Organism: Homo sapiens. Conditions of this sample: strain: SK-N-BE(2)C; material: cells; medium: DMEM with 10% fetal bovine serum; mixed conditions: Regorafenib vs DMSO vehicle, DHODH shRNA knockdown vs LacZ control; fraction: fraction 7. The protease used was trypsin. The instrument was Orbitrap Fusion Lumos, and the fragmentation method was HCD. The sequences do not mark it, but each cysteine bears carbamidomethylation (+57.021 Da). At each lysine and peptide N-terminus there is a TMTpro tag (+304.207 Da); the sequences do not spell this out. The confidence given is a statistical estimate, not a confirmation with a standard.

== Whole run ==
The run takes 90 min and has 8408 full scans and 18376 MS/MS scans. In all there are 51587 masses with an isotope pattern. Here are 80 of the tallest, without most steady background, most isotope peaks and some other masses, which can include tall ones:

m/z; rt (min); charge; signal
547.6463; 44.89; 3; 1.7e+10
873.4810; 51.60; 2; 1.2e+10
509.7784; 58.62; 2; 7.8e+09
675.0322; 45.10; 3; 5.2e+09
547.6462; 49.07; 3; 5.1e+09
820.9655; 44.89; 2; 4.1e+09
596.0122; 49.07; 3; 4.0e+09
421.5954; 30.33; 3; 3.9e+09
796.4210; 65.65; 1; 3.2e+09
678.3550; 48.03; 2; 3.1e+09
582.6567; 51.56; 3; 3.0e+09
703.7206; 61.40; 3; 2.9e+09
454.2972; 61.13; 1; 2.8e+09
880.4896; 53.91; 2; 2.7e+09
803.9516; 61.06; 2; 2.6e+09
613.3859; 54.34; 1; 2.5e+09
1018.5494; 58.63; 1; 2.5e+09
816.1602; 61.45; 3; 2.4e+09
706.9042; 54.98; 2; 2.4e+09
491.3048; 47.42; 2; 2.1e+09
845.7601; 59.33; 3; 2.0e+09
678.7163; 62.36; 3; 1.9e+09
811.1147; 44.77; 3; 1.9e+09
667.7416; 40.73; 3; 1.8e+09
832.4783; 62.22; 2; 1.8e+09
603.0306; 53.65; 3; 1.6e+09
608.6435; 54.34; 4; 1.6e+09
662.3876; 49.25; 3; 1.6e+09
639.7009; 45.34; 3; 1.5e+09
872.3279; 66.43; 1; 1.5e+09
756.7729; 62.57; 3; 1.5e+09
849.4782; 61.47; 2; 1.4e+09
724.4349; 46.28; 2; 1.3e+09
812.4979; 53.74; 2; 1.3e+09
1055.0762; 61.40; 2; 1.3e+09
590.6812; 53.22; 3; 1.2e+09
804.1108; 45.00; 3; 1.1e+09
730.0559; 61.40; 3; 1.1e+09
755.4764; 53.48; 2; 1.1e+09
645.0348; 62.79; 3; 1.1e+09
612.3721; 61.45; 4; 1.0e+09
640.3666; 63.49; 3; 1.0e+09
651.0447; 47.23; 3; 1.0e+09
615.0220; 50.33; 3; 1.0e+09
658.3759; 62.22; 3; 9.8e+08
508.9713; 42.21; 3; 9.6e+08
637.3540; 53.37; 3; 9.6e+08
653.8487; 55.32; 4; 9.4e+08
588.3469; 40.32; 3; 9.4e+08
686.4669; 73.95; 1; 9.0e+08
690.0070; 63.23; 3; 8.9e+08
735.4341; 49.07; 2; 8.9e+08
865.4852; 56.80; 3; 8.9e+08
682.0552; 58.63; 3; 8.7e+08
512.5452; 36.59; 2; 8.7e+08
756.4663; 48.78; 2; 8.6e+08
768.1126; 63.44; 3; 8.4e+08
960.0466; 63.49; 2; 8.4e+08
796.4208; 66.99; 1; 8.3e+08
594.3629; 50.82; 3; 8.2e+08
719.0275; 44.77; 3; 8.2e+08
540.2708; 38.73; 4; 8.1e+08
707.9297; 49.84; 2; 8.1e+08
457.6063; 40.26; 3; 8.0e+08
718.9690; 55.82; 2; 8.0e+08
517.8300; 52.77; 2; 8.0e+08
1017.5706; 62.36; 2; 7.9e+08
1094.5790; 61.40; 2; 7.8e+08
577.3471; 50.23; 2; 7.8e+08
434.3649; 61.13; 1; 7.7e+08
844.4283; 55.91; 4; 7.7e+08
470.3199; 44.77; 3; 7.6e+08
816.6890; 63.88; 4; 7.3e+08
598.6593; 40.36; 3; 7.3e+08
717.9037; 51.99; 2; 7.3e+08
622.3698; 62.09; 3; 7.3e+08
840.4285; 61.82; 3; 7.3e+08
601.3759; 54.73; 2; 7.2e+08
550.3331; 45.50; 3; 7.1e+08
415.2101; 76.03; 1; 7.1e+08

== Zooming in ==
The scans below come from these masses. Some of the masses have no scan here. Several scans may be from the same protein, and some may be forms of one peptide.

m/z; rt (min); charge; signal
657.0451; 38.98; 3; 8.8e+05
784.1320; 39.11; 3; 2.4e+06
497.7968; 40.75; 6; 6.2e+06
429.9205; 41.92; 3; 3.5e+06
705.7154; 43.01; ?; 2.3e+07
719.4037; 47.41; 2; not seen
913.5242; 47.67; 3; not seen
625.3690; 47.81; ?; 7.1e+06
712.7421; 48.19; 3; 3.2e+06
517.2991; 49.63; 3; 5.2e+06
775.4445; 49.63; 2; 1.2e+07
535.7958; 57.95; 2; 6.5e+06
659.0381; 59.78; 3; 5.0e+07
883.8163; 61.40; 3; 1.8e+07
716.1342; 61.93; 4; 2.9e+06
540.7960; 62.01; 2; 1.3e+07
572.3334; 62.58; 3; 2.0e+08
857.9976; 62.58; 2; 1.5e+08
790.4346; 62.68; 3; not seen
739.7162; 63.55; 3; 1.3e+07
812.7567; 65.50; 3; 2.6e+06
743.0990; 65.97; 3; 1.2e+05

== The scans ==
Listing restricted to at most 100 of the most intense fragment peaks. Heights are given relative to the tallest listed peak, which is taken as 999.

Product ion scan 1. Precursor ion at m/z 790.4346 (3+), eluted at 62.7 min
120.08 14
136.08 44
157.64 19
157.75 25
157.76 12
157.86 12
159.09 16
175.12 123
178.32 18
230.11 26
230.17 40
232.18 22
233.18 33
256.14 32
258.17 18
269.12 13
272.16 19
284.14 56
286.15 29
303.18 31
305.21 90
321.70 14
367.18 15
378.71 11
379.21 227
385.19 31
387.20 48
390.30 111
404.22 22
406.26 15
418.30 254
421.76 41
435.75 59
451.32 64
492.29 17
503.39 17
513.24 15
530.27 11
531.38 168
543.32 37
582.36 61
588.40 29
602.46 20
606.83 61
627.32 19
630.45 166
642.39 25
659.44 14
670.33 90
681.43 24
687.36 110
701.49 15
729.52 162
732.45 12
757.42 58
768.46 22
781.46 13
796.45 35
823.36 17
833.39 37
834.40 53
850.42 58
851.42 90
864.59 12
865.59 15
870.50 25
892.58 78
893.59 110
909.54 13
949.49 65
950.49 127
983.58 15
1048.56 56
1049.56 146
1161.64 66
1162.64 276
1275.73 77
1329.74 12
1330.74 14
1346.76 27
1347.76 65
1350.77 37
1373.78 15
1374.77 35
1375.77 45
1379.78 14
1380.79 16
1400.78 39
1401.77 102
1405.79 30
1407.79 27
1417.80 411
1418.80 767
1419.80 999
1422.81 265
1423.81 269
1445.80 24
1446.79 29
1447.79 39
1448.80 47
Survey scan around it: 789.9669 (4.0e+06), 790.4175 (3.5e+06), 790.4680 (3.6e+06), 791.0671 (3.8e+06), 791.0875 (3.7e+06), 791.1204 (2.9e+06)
Sequence: THVDILNDFTLDVMK, good
Source protein: Uridine 5'-monophosphate synthase (UMPS, P11172)
Fragment assignments: y1 451.32, y2 582.36, y3 681.43, y4 796.45, y5 909.54, b1 406.26, b2 543.32, b2(2+) 272.16, b3 642.39, b3(2+) 321.70, b4 757.42, b4(2+) 379.21, b5 870.50, b5(2+) 435.75, b6 983.58, b6(2+) 492.29, b8(2+) 606.83, immonium F 120.08, whole tag 305.21
Looks chimeric with: LLVVYPWTQR, charge 2, m/z 789.97; its peaks: y1 175.12, y2 303.18, y3 404.22, b2 531.38, b3 630.45, y5 687.36, b4 729.52, y6 850.42, b5 892.58, y7 949.49, y8 1048.56, y9 1161.64

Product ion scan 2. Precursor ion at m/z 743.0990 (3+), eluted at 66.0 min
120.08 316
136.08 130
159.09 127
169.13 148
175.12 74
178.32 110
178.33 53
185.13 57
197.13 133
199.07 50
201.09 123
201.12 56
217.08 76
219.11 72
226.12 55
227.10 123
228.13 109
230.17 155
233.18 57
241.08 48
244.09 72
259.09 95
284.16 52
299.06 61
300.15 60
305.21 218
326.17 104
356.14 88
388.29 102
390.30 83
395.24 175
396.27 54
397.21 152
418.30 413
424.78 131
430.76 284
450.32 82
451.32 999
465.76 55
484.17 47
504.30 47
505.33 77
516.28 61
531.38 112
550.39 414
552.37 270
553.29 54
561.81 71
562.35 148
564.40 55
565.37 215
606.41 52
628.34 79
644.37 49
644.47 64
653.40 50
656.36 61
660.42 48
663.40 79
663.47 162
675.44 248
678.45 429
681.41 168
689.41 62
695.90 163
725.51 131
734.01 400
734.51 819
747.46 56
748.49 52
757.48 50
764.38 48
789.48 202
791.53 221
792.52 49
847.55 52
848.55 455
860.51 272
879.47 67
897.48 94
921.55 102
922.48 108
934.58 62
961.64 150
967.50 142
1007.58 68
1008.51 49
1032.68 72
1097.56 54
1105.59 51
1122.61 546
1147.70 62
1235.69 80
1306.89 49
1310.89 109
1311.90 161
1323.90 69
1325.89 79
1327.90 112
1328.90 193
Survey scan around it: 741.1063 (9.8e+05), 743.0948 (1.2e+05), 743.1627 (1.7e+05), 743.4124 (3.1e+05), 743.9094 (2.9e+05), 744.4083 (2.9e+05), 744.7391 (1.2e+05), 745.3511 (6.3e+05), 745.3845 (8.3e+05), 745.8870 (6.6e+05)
Sequence: LSGLNAFDIAEELVK, firm
Source protein: Methyl-CpG-binding domain protein 3 (MBD3, O95983)
Fragment assignments: y1 451.32, y2 550.39, y3 663.47, y4 792.52, y5 921.55, b1 418.30, b2 505.33, b3 562.35, b4 675.44, b5 789.48, b6 860.51, b7 1007.58, b8 1122.61, b9 1235.69, b8-NH3 1105.59, a1 390.30, internal DIA 300.15, immonium F 120.08, whole tag 305.21

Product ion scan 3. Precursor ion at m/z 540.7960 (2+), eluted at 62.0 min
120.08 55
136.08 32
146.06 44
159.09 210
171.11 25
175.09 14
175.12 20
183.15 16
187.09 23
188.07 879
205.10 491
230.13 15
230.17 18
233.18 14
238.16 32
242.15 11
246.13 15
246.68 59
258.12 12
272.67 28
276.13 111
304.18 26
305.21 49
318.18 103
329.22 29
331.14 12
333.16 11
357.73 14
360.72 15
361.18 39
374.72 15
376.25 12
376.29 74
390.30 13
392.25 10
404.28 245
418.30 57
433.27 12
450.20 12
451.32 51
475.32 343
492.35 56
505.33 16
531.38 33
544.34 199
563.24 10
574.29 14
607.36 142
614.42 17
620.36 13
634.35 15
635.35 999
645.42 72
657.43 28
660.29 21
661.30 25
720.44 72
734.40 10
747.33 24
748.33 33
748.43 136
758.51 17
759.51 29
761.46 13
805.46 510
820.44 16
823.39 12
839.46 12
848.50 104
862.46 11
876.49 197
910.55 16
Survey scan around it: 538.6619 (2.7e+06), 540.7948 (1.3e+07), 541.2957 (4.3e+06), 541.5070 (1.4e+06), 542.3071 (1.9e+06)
Sequence: VACIGAW, firm
Source protein: Large ribosomal subunit protein uL3 (RPL3, P39023) (or a close relative)
Fragment assignments: y1 205.10, y2 276.13, y3 333.16, b1 404.28, b2 475.32, b3 635.35, b4 748.43, b5 805.46, b6 876.49, y1-H2O 187.09, y2-H2O 258.12, a1 376.29, a3 607.36, a4 720.44, a6 848.50, internal IG 171.11, internal IGA 242.15, internal CIG 331.14, immonium W 159.09, whole tag 305.21

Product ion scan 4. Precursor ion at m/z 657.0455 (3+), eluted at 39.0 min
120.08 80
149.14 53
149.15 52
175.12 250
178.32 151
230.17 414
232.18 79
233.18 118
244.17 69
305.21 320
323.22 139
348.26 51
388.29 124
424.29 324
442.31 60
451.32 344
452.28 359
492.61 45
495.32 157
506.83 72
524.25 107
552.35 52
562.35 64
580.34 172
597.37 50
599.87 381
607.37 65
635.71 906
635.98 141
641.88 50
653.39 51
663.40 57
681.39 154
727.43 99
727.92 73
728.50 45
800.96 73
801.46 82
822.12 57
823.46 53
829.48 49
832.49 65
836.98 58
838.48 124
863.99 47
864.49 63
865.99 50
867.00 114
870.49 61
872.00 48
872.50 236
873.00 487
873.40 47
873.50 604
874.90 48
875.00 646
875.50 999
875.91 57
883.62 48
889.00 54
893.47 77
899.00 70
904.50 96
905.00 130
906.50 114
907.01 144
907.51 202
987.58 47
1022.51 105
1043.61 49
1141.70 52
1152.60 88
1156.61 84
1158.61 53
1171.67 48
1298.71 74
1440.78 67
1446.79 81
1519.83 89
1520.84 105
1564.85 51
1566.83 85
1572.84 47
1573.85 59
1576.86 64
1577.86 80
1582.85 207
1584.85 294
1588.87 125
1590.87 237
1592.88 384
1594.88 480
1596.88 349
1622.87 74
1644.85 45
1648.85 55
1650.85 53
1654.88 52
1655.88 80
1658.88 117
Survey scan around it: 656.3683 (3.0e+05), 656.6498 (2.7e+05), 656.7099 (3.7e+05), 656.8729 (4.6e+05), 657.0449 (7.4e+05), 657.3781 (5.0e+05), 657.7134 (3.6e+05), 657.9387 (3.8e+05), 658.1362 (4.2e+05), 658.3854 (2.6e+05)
Sequence: FQTM(+15.99)EEKK, good
Source protein: Large ribosomal subunit protein uL3 (RPL3, P39023)
Fragment assignments: y1 451.32, y2 883.62, y2(2+) 442.31, y3(2+) 506.83, y4 1141.70, b1 452.28, b2 580.34, b3 681.39, y4-H2O(2+) 562.35, b5-CH4SO 893.47, b6-CH4SO 1022.51, a1 424.29, a2 552.35, a3 653.39, parent-CH4SO(3+) 635.71, immonium F 120.08, whole tag 305.21

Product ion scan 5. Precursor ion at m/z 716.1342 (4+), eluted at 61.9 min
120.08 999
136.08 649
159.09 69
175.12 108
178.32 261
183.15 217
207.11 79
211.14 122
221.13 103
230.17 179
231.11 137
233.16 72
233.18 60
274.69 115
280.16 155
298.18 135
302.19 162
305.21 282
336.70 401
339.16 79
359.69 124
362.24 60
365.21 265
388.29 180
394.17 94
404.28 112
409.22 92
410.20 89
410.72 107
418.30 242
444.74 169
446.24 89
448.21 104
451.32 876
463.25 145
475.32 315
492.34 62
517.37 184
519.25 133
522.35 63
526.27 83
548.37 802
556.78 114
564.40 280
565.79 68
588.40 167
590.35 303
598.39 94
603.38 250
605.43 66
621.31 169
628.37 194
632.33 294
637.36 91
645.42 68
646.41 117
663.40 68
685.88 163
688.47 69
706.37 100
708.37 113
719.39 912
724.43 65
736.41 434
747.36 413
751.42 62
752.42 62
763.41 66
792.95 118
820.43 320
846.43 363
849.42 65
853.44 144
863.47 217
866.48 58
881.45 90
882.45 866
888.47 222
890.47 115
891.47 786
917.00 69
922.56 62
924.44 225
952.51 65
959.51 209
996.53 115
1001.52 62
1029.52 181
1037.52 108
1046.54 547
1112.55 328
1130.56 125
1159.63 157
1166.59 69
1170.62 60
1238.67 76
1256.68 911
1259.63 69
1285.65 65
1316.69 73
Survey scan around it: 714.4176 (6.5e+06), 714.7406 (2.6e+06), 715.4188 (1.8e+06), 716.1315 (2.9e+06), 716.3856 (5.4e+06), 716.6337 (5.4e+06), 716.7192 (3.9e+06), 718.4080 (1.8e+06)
Sequence: IGDEYFTFITDCKDPK, firm
Source protein: T-complex protein 1 subunit gamma (CCT3, P49368)
Fragment assignments: y1 451.32, y2 548.37, y2(2+) 274.69, y3 663.40, y5(2+) 628.37, y6(2+) 685.88, y7(2+) 736.41, y8(2+) 792.95, y9(2+) 866.48, y10(2+) 917.00, b1 418.30, b2 475.32, b3 590.35, b4 719.39, b5 882.45, b6 1029.52, b7 1130.56, b7-H2O 1112.55, b8-H2O 1259.63, a6 1001.52, internal TFIT 463.25, internal DCK 708.37, immonium F 120.08, immonium Y 136.08, whole tag 305.21

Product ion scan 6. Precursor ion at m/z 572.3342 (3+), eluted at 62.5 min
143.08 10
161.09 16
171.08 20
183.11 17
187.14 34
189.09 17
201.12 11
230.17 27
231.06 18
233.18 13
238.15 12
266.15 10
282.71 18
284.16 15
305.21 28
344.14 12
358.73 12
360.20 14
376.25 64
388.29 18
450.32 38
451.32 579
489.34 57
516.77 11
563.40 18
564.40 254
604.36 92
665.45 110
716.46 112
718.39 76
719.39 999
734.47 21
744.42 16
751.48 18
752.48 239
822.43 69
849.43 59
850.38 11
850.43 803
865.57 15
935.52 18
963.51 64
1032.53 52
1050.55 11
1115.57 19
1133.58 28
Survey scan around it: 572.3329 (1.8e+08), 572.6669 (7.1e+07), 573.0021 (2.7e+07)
Sequence: ALDDMISTLK, firm
Source protein: T-complex protein 1 subunit gamma (CCT3, P49368)
Fragment assignments: y1 451.32, y2 564.40, y2(2+) 282.71, y3 665.45, y4 752.48, y5 865.57, b1 376.25, b2 489.34, b3 604.36, b4 719.39, b5 850.43, b6 963.51, b7 1050.55, y4-H2O 734.47, b7-H2O 1032.53, b8-H2O 1133.58, a5 822.43, a6 935.52, internal ST-CO 161.09, internal ST-H2O 171.08, internal IS-H2O 183.11, internal ST 189.09, internal IS 201.12, internal DD 231.06, internal LDD 344.14, whole tag 305.21

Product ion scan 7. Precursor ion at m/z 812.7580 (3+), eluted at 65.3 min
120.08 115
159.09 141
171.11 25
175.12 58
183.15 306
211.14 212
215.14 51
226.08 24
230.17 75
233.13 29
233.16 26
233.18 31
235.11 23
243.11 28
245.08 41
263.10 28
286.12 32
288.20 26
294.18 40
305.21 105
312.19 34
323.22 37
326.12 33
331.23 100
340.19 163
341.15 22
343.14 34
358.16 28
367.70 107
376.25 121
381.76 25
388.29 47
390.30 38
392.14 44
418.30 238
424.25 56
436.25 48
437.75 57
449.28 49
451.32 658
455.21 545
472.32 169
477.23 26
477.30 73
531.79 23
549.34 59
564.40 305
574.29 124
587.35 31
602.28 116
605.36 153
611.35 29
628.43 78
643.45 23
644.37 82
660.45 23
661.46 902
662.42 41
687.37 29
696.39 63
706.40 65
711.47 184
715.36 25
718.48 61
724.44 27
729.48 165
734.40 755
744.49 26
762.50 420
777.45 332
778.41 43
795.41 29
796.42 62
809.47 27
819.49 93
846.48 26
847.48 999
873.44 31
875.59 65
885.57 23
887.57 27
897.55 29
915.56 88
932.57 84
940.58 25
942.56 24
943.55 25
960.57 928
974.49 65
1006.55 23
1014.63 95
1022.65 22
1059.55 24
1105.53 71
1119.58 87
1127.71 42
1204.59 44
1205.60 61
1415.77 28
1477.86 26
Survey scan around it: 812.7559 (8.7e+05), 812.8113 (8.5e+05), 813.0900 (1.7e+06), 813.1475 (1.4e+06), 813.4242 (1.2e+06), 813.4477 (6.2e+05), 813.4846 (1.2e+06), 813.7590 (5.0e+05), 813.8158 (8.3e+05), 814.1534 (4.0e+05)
Sequence: MLLDPMGGIVMTNDGN(+0.98)AILR, good
Source protein: T-complex protein 1 subunit gamma (CCT3, P49368)
Fragment assignments: y1 175.12, y2 288.20, y4 472.32, y5 587.35, y5(2+) 294.18, y6 644.37, y8 873.44, y9 974.49, y10 1105.53, y11 1204.59, b1 436.25, b2 549.34, b3 662.42, b4 777.45, b8 1119.58, whole tag 305.21, y11 isotope 1205.60

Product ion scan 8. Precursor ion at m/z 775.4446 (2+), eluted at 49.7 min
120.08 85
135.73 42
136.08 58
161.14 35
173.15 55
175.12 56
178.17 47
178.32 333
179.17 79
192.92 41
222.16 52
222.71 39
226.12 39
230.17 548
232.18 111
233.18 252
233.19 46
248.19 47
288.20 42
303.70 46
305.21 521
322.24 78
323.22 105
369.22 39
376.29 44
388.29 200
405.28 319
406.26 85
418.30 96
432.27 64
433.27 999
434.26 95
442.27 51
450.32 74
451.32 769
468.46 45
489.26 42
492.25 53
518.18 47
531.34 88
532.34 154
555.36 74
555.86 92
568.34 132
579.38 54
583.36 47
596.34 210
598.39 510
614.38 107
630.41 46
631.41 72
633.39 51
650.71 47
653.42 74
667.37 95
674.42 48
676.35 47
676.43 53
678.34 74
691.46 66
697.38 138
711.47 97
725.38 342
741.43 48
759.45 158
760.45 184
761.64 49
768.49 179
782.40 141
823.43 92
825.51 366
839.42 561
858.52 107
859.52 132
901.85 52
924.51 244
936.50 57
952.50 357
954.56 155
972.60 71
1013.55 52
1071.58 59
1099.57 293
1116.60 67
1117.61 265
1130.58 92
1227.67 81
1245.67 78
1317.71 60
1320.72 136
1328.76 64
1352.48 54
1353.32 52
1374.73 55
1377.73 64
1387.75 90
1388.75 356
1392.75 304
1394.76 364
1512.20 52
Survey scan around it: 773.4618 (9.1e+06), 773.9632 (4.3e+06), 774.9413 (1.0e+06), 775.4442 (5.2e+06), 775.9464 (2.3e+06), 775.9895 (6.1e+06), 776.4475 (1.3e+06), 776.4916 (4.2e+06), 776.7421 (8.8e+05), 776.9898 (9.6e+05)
Sequence: QYEGGIFK, firm
Source protein: Uridine 5'-monophosphate synthase (UMPS, P11172)
Fragment assignments: y1 451.32, y2 598.39, y3 711.47, y4 768.49, y5 825.51, y6 954.56, y7 1117.61, b1 433.27, b2 596.34, b3 725.38, b4 782.40, b5 839.42, b6 952.50, b7 1099.57, a1 405.28, a2 568.34, a3 697.38, a6 924.51, a7 1071.58, immonium F 120.08, immonium Y 136.08, whole tag 305.21
Looks chimeric with: GAVVEVIQK, charge 2, m/z 775.99; its peaks: b3 532.34, y2 579.38, b4 631.41, b5 760.45, b6 859.52, b7 972.60

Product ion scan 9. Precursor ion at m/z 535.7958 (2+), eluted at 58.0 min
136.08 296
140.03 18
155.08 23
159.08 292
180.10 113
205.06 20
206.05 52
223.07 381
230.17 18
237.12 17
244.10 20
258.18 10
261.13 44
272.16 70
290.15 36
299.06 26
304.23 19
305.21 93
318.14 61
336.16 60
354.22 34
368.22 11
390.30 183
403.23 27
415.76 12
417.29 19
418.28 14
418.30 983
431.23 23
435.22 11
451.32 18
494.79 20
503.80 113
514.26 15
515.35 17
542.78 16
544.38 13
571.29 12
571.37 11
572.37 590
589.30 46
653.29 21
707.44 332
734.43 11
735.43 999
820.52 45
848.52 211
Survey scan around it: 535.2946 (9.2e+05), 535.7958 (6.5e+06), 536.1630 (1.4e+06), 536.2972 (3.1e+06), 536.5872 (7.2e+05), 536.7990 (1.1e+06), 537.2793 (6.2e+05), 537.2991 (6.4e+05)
Sequence: LPGYLM(+15.99)G, firm
Source protein: Oligosaccharyltransferase complex subunit OSTC (OSTC, Q9NRP0)
Fragment assignments: y2 223.07, y3 336.16, y6 653.29, b1 418.30, b2 515.35, b3 572.37, b4 735.43, b5 848.52, y2-CH4SO 159.08, y2-H2O 205.06, y3-CH4SO 272.16, y4-CH4SO 435.22, y6-CH4SO 589.30, a1 390.30, a3 544.38, a4 707.44, a5 820.52, parent-CH4SO(2+) 503.80, internal PG 155.08, internal LM(+15.99) 261.13, internal PGY 318.14, internal PGYL 431.23, immonium Y 136.08, whole tag 305.21

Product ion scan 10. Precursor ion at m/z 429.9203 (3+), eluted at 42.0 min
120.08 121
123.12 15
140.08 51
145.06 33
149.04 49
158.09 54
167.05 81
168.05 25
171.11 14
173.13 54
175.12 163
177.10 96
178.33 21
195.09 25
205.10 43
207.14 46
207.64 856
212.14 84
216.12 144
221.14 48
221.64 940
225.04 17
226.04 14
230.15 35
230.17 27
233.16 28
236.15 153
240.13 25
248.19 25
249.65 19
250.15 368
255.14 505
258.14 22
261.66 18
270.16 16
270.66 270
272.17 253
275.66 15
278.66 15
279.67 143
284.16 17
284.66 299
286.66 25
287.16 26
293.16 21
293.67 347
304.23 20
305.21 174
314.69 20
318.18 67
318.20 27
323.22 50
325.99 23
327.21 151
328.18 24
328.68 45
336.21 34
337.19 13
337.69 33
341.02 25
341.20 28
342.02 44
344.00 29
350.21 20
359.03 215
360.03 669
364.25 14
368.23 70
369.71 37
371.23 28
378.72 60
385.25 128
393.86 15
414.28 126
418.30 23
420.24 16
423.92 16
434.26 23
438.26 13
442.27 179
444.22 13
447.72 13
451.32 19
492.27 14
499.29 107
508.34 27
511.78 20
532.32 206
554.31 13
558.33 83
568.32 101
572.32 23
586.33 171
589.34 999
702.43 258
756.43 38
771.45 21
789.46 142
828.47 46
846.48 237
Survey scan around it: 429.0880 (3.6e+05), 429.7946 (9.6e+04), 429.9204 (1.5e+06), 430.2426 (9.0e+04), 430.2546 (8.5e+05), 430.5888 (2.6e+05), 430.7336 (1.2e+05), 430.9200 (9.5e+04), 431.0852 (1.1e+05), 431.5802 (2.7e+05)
Sequence: HGSLGFLPR, firm
Source protein: Large ribosomal subunit protein uL3 (RPL3, P39023)
Fragment assignments: y1 175.12, y2 272.17, y3 385.25, y4 532.32, y5 589.34, y6 702.43, y7 789.46, y8 846.48, b1 442.27, b1(2+) 221.64, b2 499.29, b2(2+) 250.15, b3 586.33, b3(2+) 293.67, b4(2+) 350.21, b5 756.43, b5(2+) 378.72, y1-NH3 158.09, y2-NH3 255.14, y3-NH3 368.23, y5-NH3 572.32, y5-NH3(2+) 286.66, y7-H2O 771.45, y8-H2O 828.47, b3-H2O 568.32, b3-H2O(2+) 284.66, b4-H2O(2+) 341.20, b5-H2O(2+) 369.71, a1 414.28, a3 558.33, parent-H2O(3+) 423.92, internal GS 145.06, internal LG 171.11, internal GF-CO 177.10, internal GF 205.10, internal GSL-H2O 240.13, internal GSL 258.14, internal LGF 318.18, immonium F 120.08, whole tag 305.21

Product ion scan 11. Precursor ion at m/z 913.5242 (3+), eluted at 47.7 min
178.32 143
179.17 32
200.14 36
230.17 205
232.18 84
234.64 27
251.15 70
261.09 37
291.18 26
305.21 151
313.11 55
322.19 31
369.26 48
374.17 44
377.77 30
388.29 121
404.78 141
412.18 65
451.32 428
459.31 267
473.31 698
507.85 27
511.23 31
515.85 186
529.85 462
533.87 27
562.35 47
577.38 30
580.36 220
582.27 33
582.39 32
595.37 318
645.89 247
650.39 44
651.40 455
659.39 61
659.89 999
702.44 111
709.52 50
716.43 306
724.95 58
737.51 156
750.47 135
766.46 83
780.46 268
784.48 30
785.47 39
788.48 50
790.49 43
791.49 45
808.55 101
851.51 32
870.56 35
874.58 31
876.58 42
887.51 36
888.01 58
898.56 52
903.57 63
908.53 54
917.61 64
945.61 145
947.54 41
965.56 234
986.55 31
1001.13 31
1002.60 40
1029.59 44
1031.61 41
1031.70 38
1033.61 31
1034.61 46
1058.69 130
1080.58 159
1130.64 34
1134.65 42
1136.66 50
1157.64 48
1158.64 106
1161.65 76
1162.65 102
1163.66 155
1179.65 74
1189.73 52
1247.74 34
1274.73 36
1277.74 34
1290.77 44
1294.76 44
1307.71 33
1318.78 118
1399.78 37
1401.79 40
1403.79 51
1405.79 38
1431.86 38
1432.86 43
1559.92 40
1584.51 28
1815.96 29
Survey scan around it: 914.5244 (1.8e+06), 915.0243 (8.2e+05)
Sequence: KAHLMEIQVN(+0.98)GGTVAEK, firm
Source protein: Large ribosomal subunit protein uL3 (RPL3, P39023)
Fragment assignments: y1 451.32, y2 580.36, y3 651.40, y4 750.47, y5 851.51, y6 908.53, y7 965.56, y8 1080.58, y9 1179.65, y10 1307.71, b1 737.51, b1(2+) 369.26, b2 808.55, b2(2+) 404.78, b3 945.61, b3(2+) 473.31, b4 1058.69, b4(2+) 529.85, b5 1189.73, b5(2+) 595.37, b6 1318.78, b6(2+) 659.89, b7 1431.86, b7(2+) 716.43, b8 1559.92, b8(2+) 780.46, b10(2+) 887.51, y2-H2O 562.35, y7-H2O 947.54, y9-H2O 1161.65, a1 709.52, a3 917.61, a6 1290.77, internal HL 251.15, internal ME 261.09, internal AHL 322.19, internal LME 374.17, internal HLME 511.23, whole tag 305.21, b10(2+) isotope 888.01, y9-H2O isotope 1162.65, b7 isotope 1432.86

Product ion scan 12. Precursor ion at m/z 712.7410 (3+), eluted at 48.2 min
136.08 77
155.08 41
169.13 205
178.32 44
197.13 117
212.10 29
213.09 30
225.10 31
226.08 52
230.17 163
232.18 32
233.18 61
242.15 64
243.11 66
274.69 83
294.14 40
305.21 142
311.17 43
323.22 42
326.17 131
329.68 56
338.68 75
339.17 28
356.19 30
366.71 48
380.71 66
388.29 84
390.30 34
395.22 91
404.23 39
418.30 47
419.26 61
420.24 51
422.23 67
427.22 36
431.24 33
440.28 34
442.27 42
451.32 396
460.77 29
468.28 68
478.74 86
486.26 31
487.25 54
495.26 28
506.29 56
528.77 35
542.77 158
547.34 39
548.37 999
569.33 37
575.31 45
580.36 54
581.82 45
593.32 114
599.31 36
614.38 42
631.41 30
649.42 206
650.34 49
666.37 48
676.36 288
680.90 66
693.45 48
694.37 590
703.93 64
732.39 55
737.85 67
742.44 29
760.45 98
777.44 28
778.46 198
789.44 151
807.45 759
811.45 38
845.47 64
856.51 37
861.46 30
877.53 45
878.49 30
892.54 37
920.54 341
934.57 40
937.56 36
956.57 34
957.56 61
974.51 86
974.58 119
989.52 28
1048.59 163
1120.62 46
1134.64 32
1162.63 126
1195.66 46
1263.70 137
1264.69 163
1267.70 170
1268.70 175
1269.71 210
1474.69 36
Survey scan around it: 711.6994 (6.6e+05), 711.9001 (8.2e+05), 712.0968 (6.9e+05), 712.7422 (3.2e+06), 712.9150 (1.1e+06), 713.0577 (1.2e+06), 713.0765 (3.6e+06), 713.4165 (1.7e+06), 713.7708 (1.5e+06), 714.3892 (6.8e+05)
Sequence: NSSTIIQNPVETPK, firm
Source protein: Coilin (COIL, P38432)
Fragment assignments: y1 451.32, y2 548.37, y2(2+) 274.69, y3 649.42, y4 778.46, y5 877.53, y6 974.58, b1 419.26, b2 506.29, b3 593.32, b4 694.37, b5 807.45, b6 920.54, b7 1048.59, b8 1162.63, y3-H2O 631.41, y4-H2O 760.45, y6-H2O 956.57, y6-NH3 957.56, b3-H2O 575.31, b4-H2O 676.36, b5-H2O 789.44, a4 666.37, a6 892.54, a8 1134.64, internal PV-CO 169.13, internal PV 197.13, internal NP 212.10, internal IQ 242.15, internal QN 243.11, internal NPV 311.17, internal PVE 326.17, internal IQN 356.19, internal PVET 427.22, whole tag 305.21

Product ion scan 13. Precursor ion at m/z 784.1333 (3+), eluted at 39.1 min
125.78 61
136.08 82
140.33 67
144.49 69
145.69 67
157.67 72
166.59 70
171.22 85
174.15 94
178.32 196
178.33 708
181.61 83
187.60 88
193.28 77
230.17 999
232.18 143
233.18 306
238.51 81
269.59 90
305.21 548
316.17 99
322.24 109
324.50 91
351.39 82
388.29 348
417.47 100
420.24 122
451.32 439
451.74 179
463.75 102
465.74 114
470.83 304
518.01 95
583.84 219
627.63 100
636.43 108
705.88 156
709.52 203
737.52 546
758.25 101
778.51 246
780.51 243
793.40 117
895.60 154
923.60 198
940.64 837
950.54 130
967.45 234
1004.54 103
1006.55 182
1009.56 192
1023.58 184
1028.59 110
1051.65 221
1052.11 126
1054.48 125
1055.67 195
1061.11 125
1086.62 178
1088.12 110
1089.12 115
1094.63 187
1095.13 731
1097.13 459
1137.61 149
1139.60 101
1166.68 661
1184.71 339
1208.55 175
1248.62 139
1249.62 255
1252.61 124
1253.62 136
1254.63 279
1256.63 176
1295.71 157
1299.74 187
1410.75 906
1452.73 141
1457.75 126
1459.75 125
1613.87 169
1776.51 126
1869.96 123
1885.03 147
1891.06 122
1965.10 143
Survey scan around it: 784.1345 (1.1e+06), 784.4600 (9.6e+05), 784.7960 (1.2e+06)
Sequence: KWQDEDGKK, firm
Source protein: Large ribosomal subunit protein uL3 (RPL3, P39023)
Fragment assignments: y1 451.32, y3 940.64, y3(2+) 470.83, y4 1055.67, y5 1184.71, y6 1299.74, y8 1613.87, b1 737.52, b2 923.60, b3 1051.65, b4 1166.68, b4(2+) 583.84, b5 1295.71, b6 1410.75, b6(2+) 705.88, b8(2+) 950.54, a1 709.52, a2 895.60, whole tag 305.21

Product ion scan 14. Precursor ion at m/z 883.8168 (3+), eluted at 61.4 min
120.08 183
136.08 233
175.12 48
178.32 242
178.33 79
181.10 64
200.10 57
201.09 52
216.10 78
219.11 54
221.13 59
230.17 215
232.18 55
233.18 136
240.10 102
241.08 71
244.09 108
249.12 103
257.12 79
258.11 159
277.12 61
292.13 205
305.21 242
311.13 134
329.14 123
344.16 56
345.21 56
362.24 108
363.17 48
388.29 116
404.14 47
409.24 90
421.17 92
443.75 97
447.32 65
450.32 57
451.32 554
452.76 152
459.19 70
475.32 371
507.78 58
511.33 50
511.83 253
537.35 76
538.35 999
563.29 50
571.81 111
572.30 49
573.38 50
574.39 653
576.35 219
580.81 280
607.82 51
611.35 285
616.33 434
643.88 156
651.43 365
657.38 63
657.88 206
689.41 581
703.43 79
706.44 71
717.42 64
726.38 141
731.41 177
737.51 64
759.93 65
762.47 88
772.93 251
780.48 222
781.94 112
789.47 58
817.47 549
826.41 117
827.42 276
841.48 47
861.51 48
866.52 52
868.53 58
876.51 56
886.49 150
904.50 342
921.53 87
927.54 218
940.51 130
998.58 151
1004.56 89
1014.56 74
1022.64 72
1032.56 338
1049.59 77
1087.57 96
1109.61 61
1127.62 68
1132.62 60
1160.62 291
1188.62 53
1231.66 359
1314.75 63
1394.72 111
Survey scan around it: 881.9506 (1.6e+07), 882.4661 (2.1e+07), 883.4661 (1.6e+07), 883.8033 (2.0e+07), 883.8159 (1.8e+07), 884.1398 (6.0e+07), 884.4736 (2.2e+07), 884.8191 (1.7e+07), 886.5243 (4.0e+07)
Sequence: KIGDEYFTFITDCK, firm
Source protein: T-complex protein 1 subunit gamma (CCT3, P49368)
Fragment assignments: y1 451.32, y2 611.35, y3 726.38, y4 827.42, y5 940.51, y6 1087.57, y7 1188.62, b1 737.51, b4 1022.64, b4(2+) 511.83, b5(2+) 576.35, b6 1314.75, b6(2+) 657.88, b7(2+) 731.41, b8(2+) 781.94, b8-H2O(2+) 772.93, immonium F 120.08, immonium Y 136.08, whole tag 305.21

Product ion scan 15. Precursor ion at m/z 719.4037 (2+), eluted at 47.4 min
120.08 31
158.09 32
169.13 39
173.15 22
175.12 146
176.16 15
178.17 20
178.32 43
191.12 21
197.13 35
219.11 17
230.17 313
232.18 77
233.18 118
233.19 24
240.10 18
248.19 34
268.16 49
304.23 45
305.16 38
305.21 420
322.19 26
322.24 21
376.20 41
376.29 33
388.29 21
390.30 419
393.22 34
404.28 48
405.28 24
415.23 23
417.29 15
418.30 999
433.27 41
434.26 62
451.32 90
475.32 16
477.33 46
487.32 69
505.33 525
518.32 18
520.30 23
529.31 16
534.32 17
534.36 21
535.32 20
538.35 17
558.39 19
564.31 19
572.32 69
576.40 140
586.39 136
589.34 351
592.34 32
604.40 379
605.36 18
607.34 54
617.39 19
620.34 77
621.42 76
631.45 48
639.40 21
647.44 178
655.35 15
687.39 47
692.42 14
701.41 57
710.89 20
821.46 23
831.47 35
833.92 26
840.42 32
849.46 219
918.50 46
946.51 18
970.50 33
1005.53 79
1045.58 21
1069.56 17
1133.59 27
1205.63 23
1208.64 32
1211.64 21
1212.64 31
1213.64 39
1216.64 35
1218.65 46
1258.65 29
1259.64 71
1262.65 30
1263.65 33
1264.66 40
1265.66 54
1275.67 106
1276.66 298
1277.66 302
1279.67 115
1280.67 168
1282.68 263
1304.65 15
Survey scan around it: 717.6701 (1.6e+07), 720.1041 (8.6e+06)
Sequence: QSSLEPVAFR, firm
Source protein: Isoform 3 of Coronin-7 (CORO7, P57737-3) (or a close relative)
Fragment assignments: y1 175.12, y2 322.19, y3 393.22, y5 589.34, y7 831.47, y8 918.50, y9 1005.53, b1 433.27, b2 520.30, b3 607.34, b5 849.46, b6 946.51, b7 1045.58, y1-NH3 158.09, y2-NH3 305.16, y3-NH3 376.20, y5-NH3 572.32, a1 405.28, a5 821.46, parent-NH3(2+) 710.89, immonium F 120.08, whole tag 305.21

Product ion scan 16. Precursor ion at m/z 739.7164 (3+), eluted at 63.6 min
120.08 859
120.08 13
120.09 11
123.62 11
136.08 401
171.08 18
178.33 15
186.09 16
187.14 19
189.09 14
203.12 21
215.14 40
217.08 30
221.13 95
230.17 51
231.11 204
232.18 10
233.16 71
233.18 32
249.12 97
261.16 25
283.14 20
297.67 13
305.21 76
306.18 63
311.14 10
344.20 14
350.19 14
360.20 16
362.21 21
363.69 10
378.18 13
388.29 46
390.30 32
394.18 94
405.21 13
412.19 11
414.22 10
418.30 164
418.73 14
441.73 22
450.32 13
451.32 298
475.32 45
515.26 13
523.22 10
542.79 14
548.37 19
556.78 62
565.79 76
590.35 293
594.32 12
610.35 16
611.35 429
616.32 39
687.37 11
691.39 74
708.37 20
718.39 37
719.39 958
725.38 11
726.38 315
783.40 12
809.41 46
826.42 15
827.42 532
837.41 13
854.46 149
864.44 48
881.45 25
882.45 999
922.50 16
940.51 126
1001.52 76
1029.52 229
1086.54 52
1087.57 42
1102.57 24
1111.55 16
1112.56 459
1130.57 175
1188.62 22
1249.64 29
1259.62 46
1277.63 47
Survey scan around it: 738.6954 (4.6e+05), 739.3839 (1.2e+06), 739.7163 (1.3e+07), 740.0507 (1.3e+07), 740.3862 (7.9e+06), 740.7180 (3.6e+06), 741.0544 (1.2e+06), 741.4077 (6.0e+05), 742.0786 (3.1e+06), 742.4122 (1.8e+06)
Relative to scan 14, the neutral mass is about 432.30 Da lighter. Shared peaks include scan 14's y1, y2, y3, y4, y5, y6 and y7. Shifted by that mass: that scan's b4 to 590.35 (b3 here), b6 to 882.45 (b5 here).
Sequence: IGDEYFTFITDCK, firm
Source protein: T-complex protein 1 subunit gamma (CCT3, P49368)
Fragment assignments: y1 451.32, y2 611.35, y2(2+) 306.18, y3 726.38, y3(2+) 363.69, y4 827.42, y4(2+) 414.22, y5 940.51, y6 1087.57, y7 1188.62, b1 418.30, b2 475.32, b3 590.35, b4 719.39, b5 882.45, b6 1029.52, b7 1130.57, b8 1277.63, y2-NH3 594.32, y2-NH3(2+) 297.67, y3-H2O 708.37, y4-H2O 809.41, y4-H2O(2+) 405.21, y5-H2O 922.50, b5-H2O 864.44, b7-H2O 1112.56, b8-H2O 1259.62, a1 390.30, a4 691.39, a5 854.46, a6 1001.52, a7 1102.57, a8 1249.64, internal IT-CO 187.14, internal TD-CO 189.09, internal IT 215.14, internal TD 217.08, internal FT-CO 221.13, internal FT-H2O 231.11, internal FI-CO 233.16, internal FT 249.12, internal FI 261.16, internal YF-CO 283.14, internal YF 311.14, internal TFI-H2O 344.20, internal TFI 362.21, internal YFT-H2O 394.18, internal YFT 412.19, immonium F 120.08, immonium Y 136.08, whole tag 305.21

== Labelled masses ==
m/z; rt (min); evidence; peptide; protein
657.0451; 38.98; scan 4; FQTM(+15.99)EEKK; RPL3
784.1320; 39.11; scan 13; KWQDEDGKK; RPL3
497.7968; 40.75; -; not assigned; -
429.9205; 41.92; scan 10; HGSLGFLPR; RPL3
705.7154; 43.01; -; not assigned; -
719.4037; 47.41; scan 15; QSSLEPVAFR; CORO7 (or a close relative)
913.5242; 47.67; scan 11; KAHLMEIQVN(+0.98)GGTVAEK; RPL3
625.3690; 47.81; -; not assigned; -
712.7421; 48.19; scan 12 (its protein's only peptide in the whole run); NSSTIIQNPVETPK; COIL (rests on one peptide)
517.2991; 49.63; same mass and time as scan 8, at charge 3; QYEGGIFK; UMPS
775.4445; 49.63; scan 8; QYEGGIFK; UMPS
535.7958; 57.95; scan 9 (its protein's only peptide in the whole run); LPGYLM(+15.99)G; OSTC (rests on one peptide)
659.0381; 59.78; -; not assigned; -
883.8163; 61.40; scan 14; KIGDEYFTFITDCK; CCT3
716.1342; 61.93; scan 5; IGDEYFTFITDCKDPK; CCT3
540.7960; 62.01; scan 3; VACIGAW; RPL3 (or a close relative)
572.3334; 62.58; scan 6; ALDDMISTLK; CCT3
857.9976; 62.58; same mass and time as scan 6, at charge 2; ALDDMISTLK; CCT3
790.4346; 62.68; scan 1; THVDILNDFTLDVMK; UMPS
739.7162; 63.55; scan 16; IGDEYFTFITDCK; CCT3
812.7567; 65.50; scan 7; MLLDPMGGIVMTNDGN(+0.98)AILR; CCT3
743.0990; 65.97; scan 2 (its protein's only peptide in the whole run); LSGLNAFDIAEELVK; MBD3 (rests on one peptide)

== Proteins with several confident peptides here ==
- Scans 1 and 8: 2 peptides of Uridine 5'-monophosphate synthase (UMPS, P11172). These scans cover residues 282-296 and 325-332 of its 480 residues.
- Scans 3, 4, 10, 11 and 13: 5 peptides of Large ribosomal subunit protein uL3 (RPL3, P39023). These scans cover residues 11-19, 136-144, 177-193, 251-257 and 379-386 of its 403 residues. 1 of the peptides could also come from a close relative.
- Scans 5, 6, 7, 14 and 16: 5 peptides of T-complex protein 1 subunit gamma (CCT3, P49368). These scans cover residues 49-68, 129-138 and 354-370 of its 545 residues.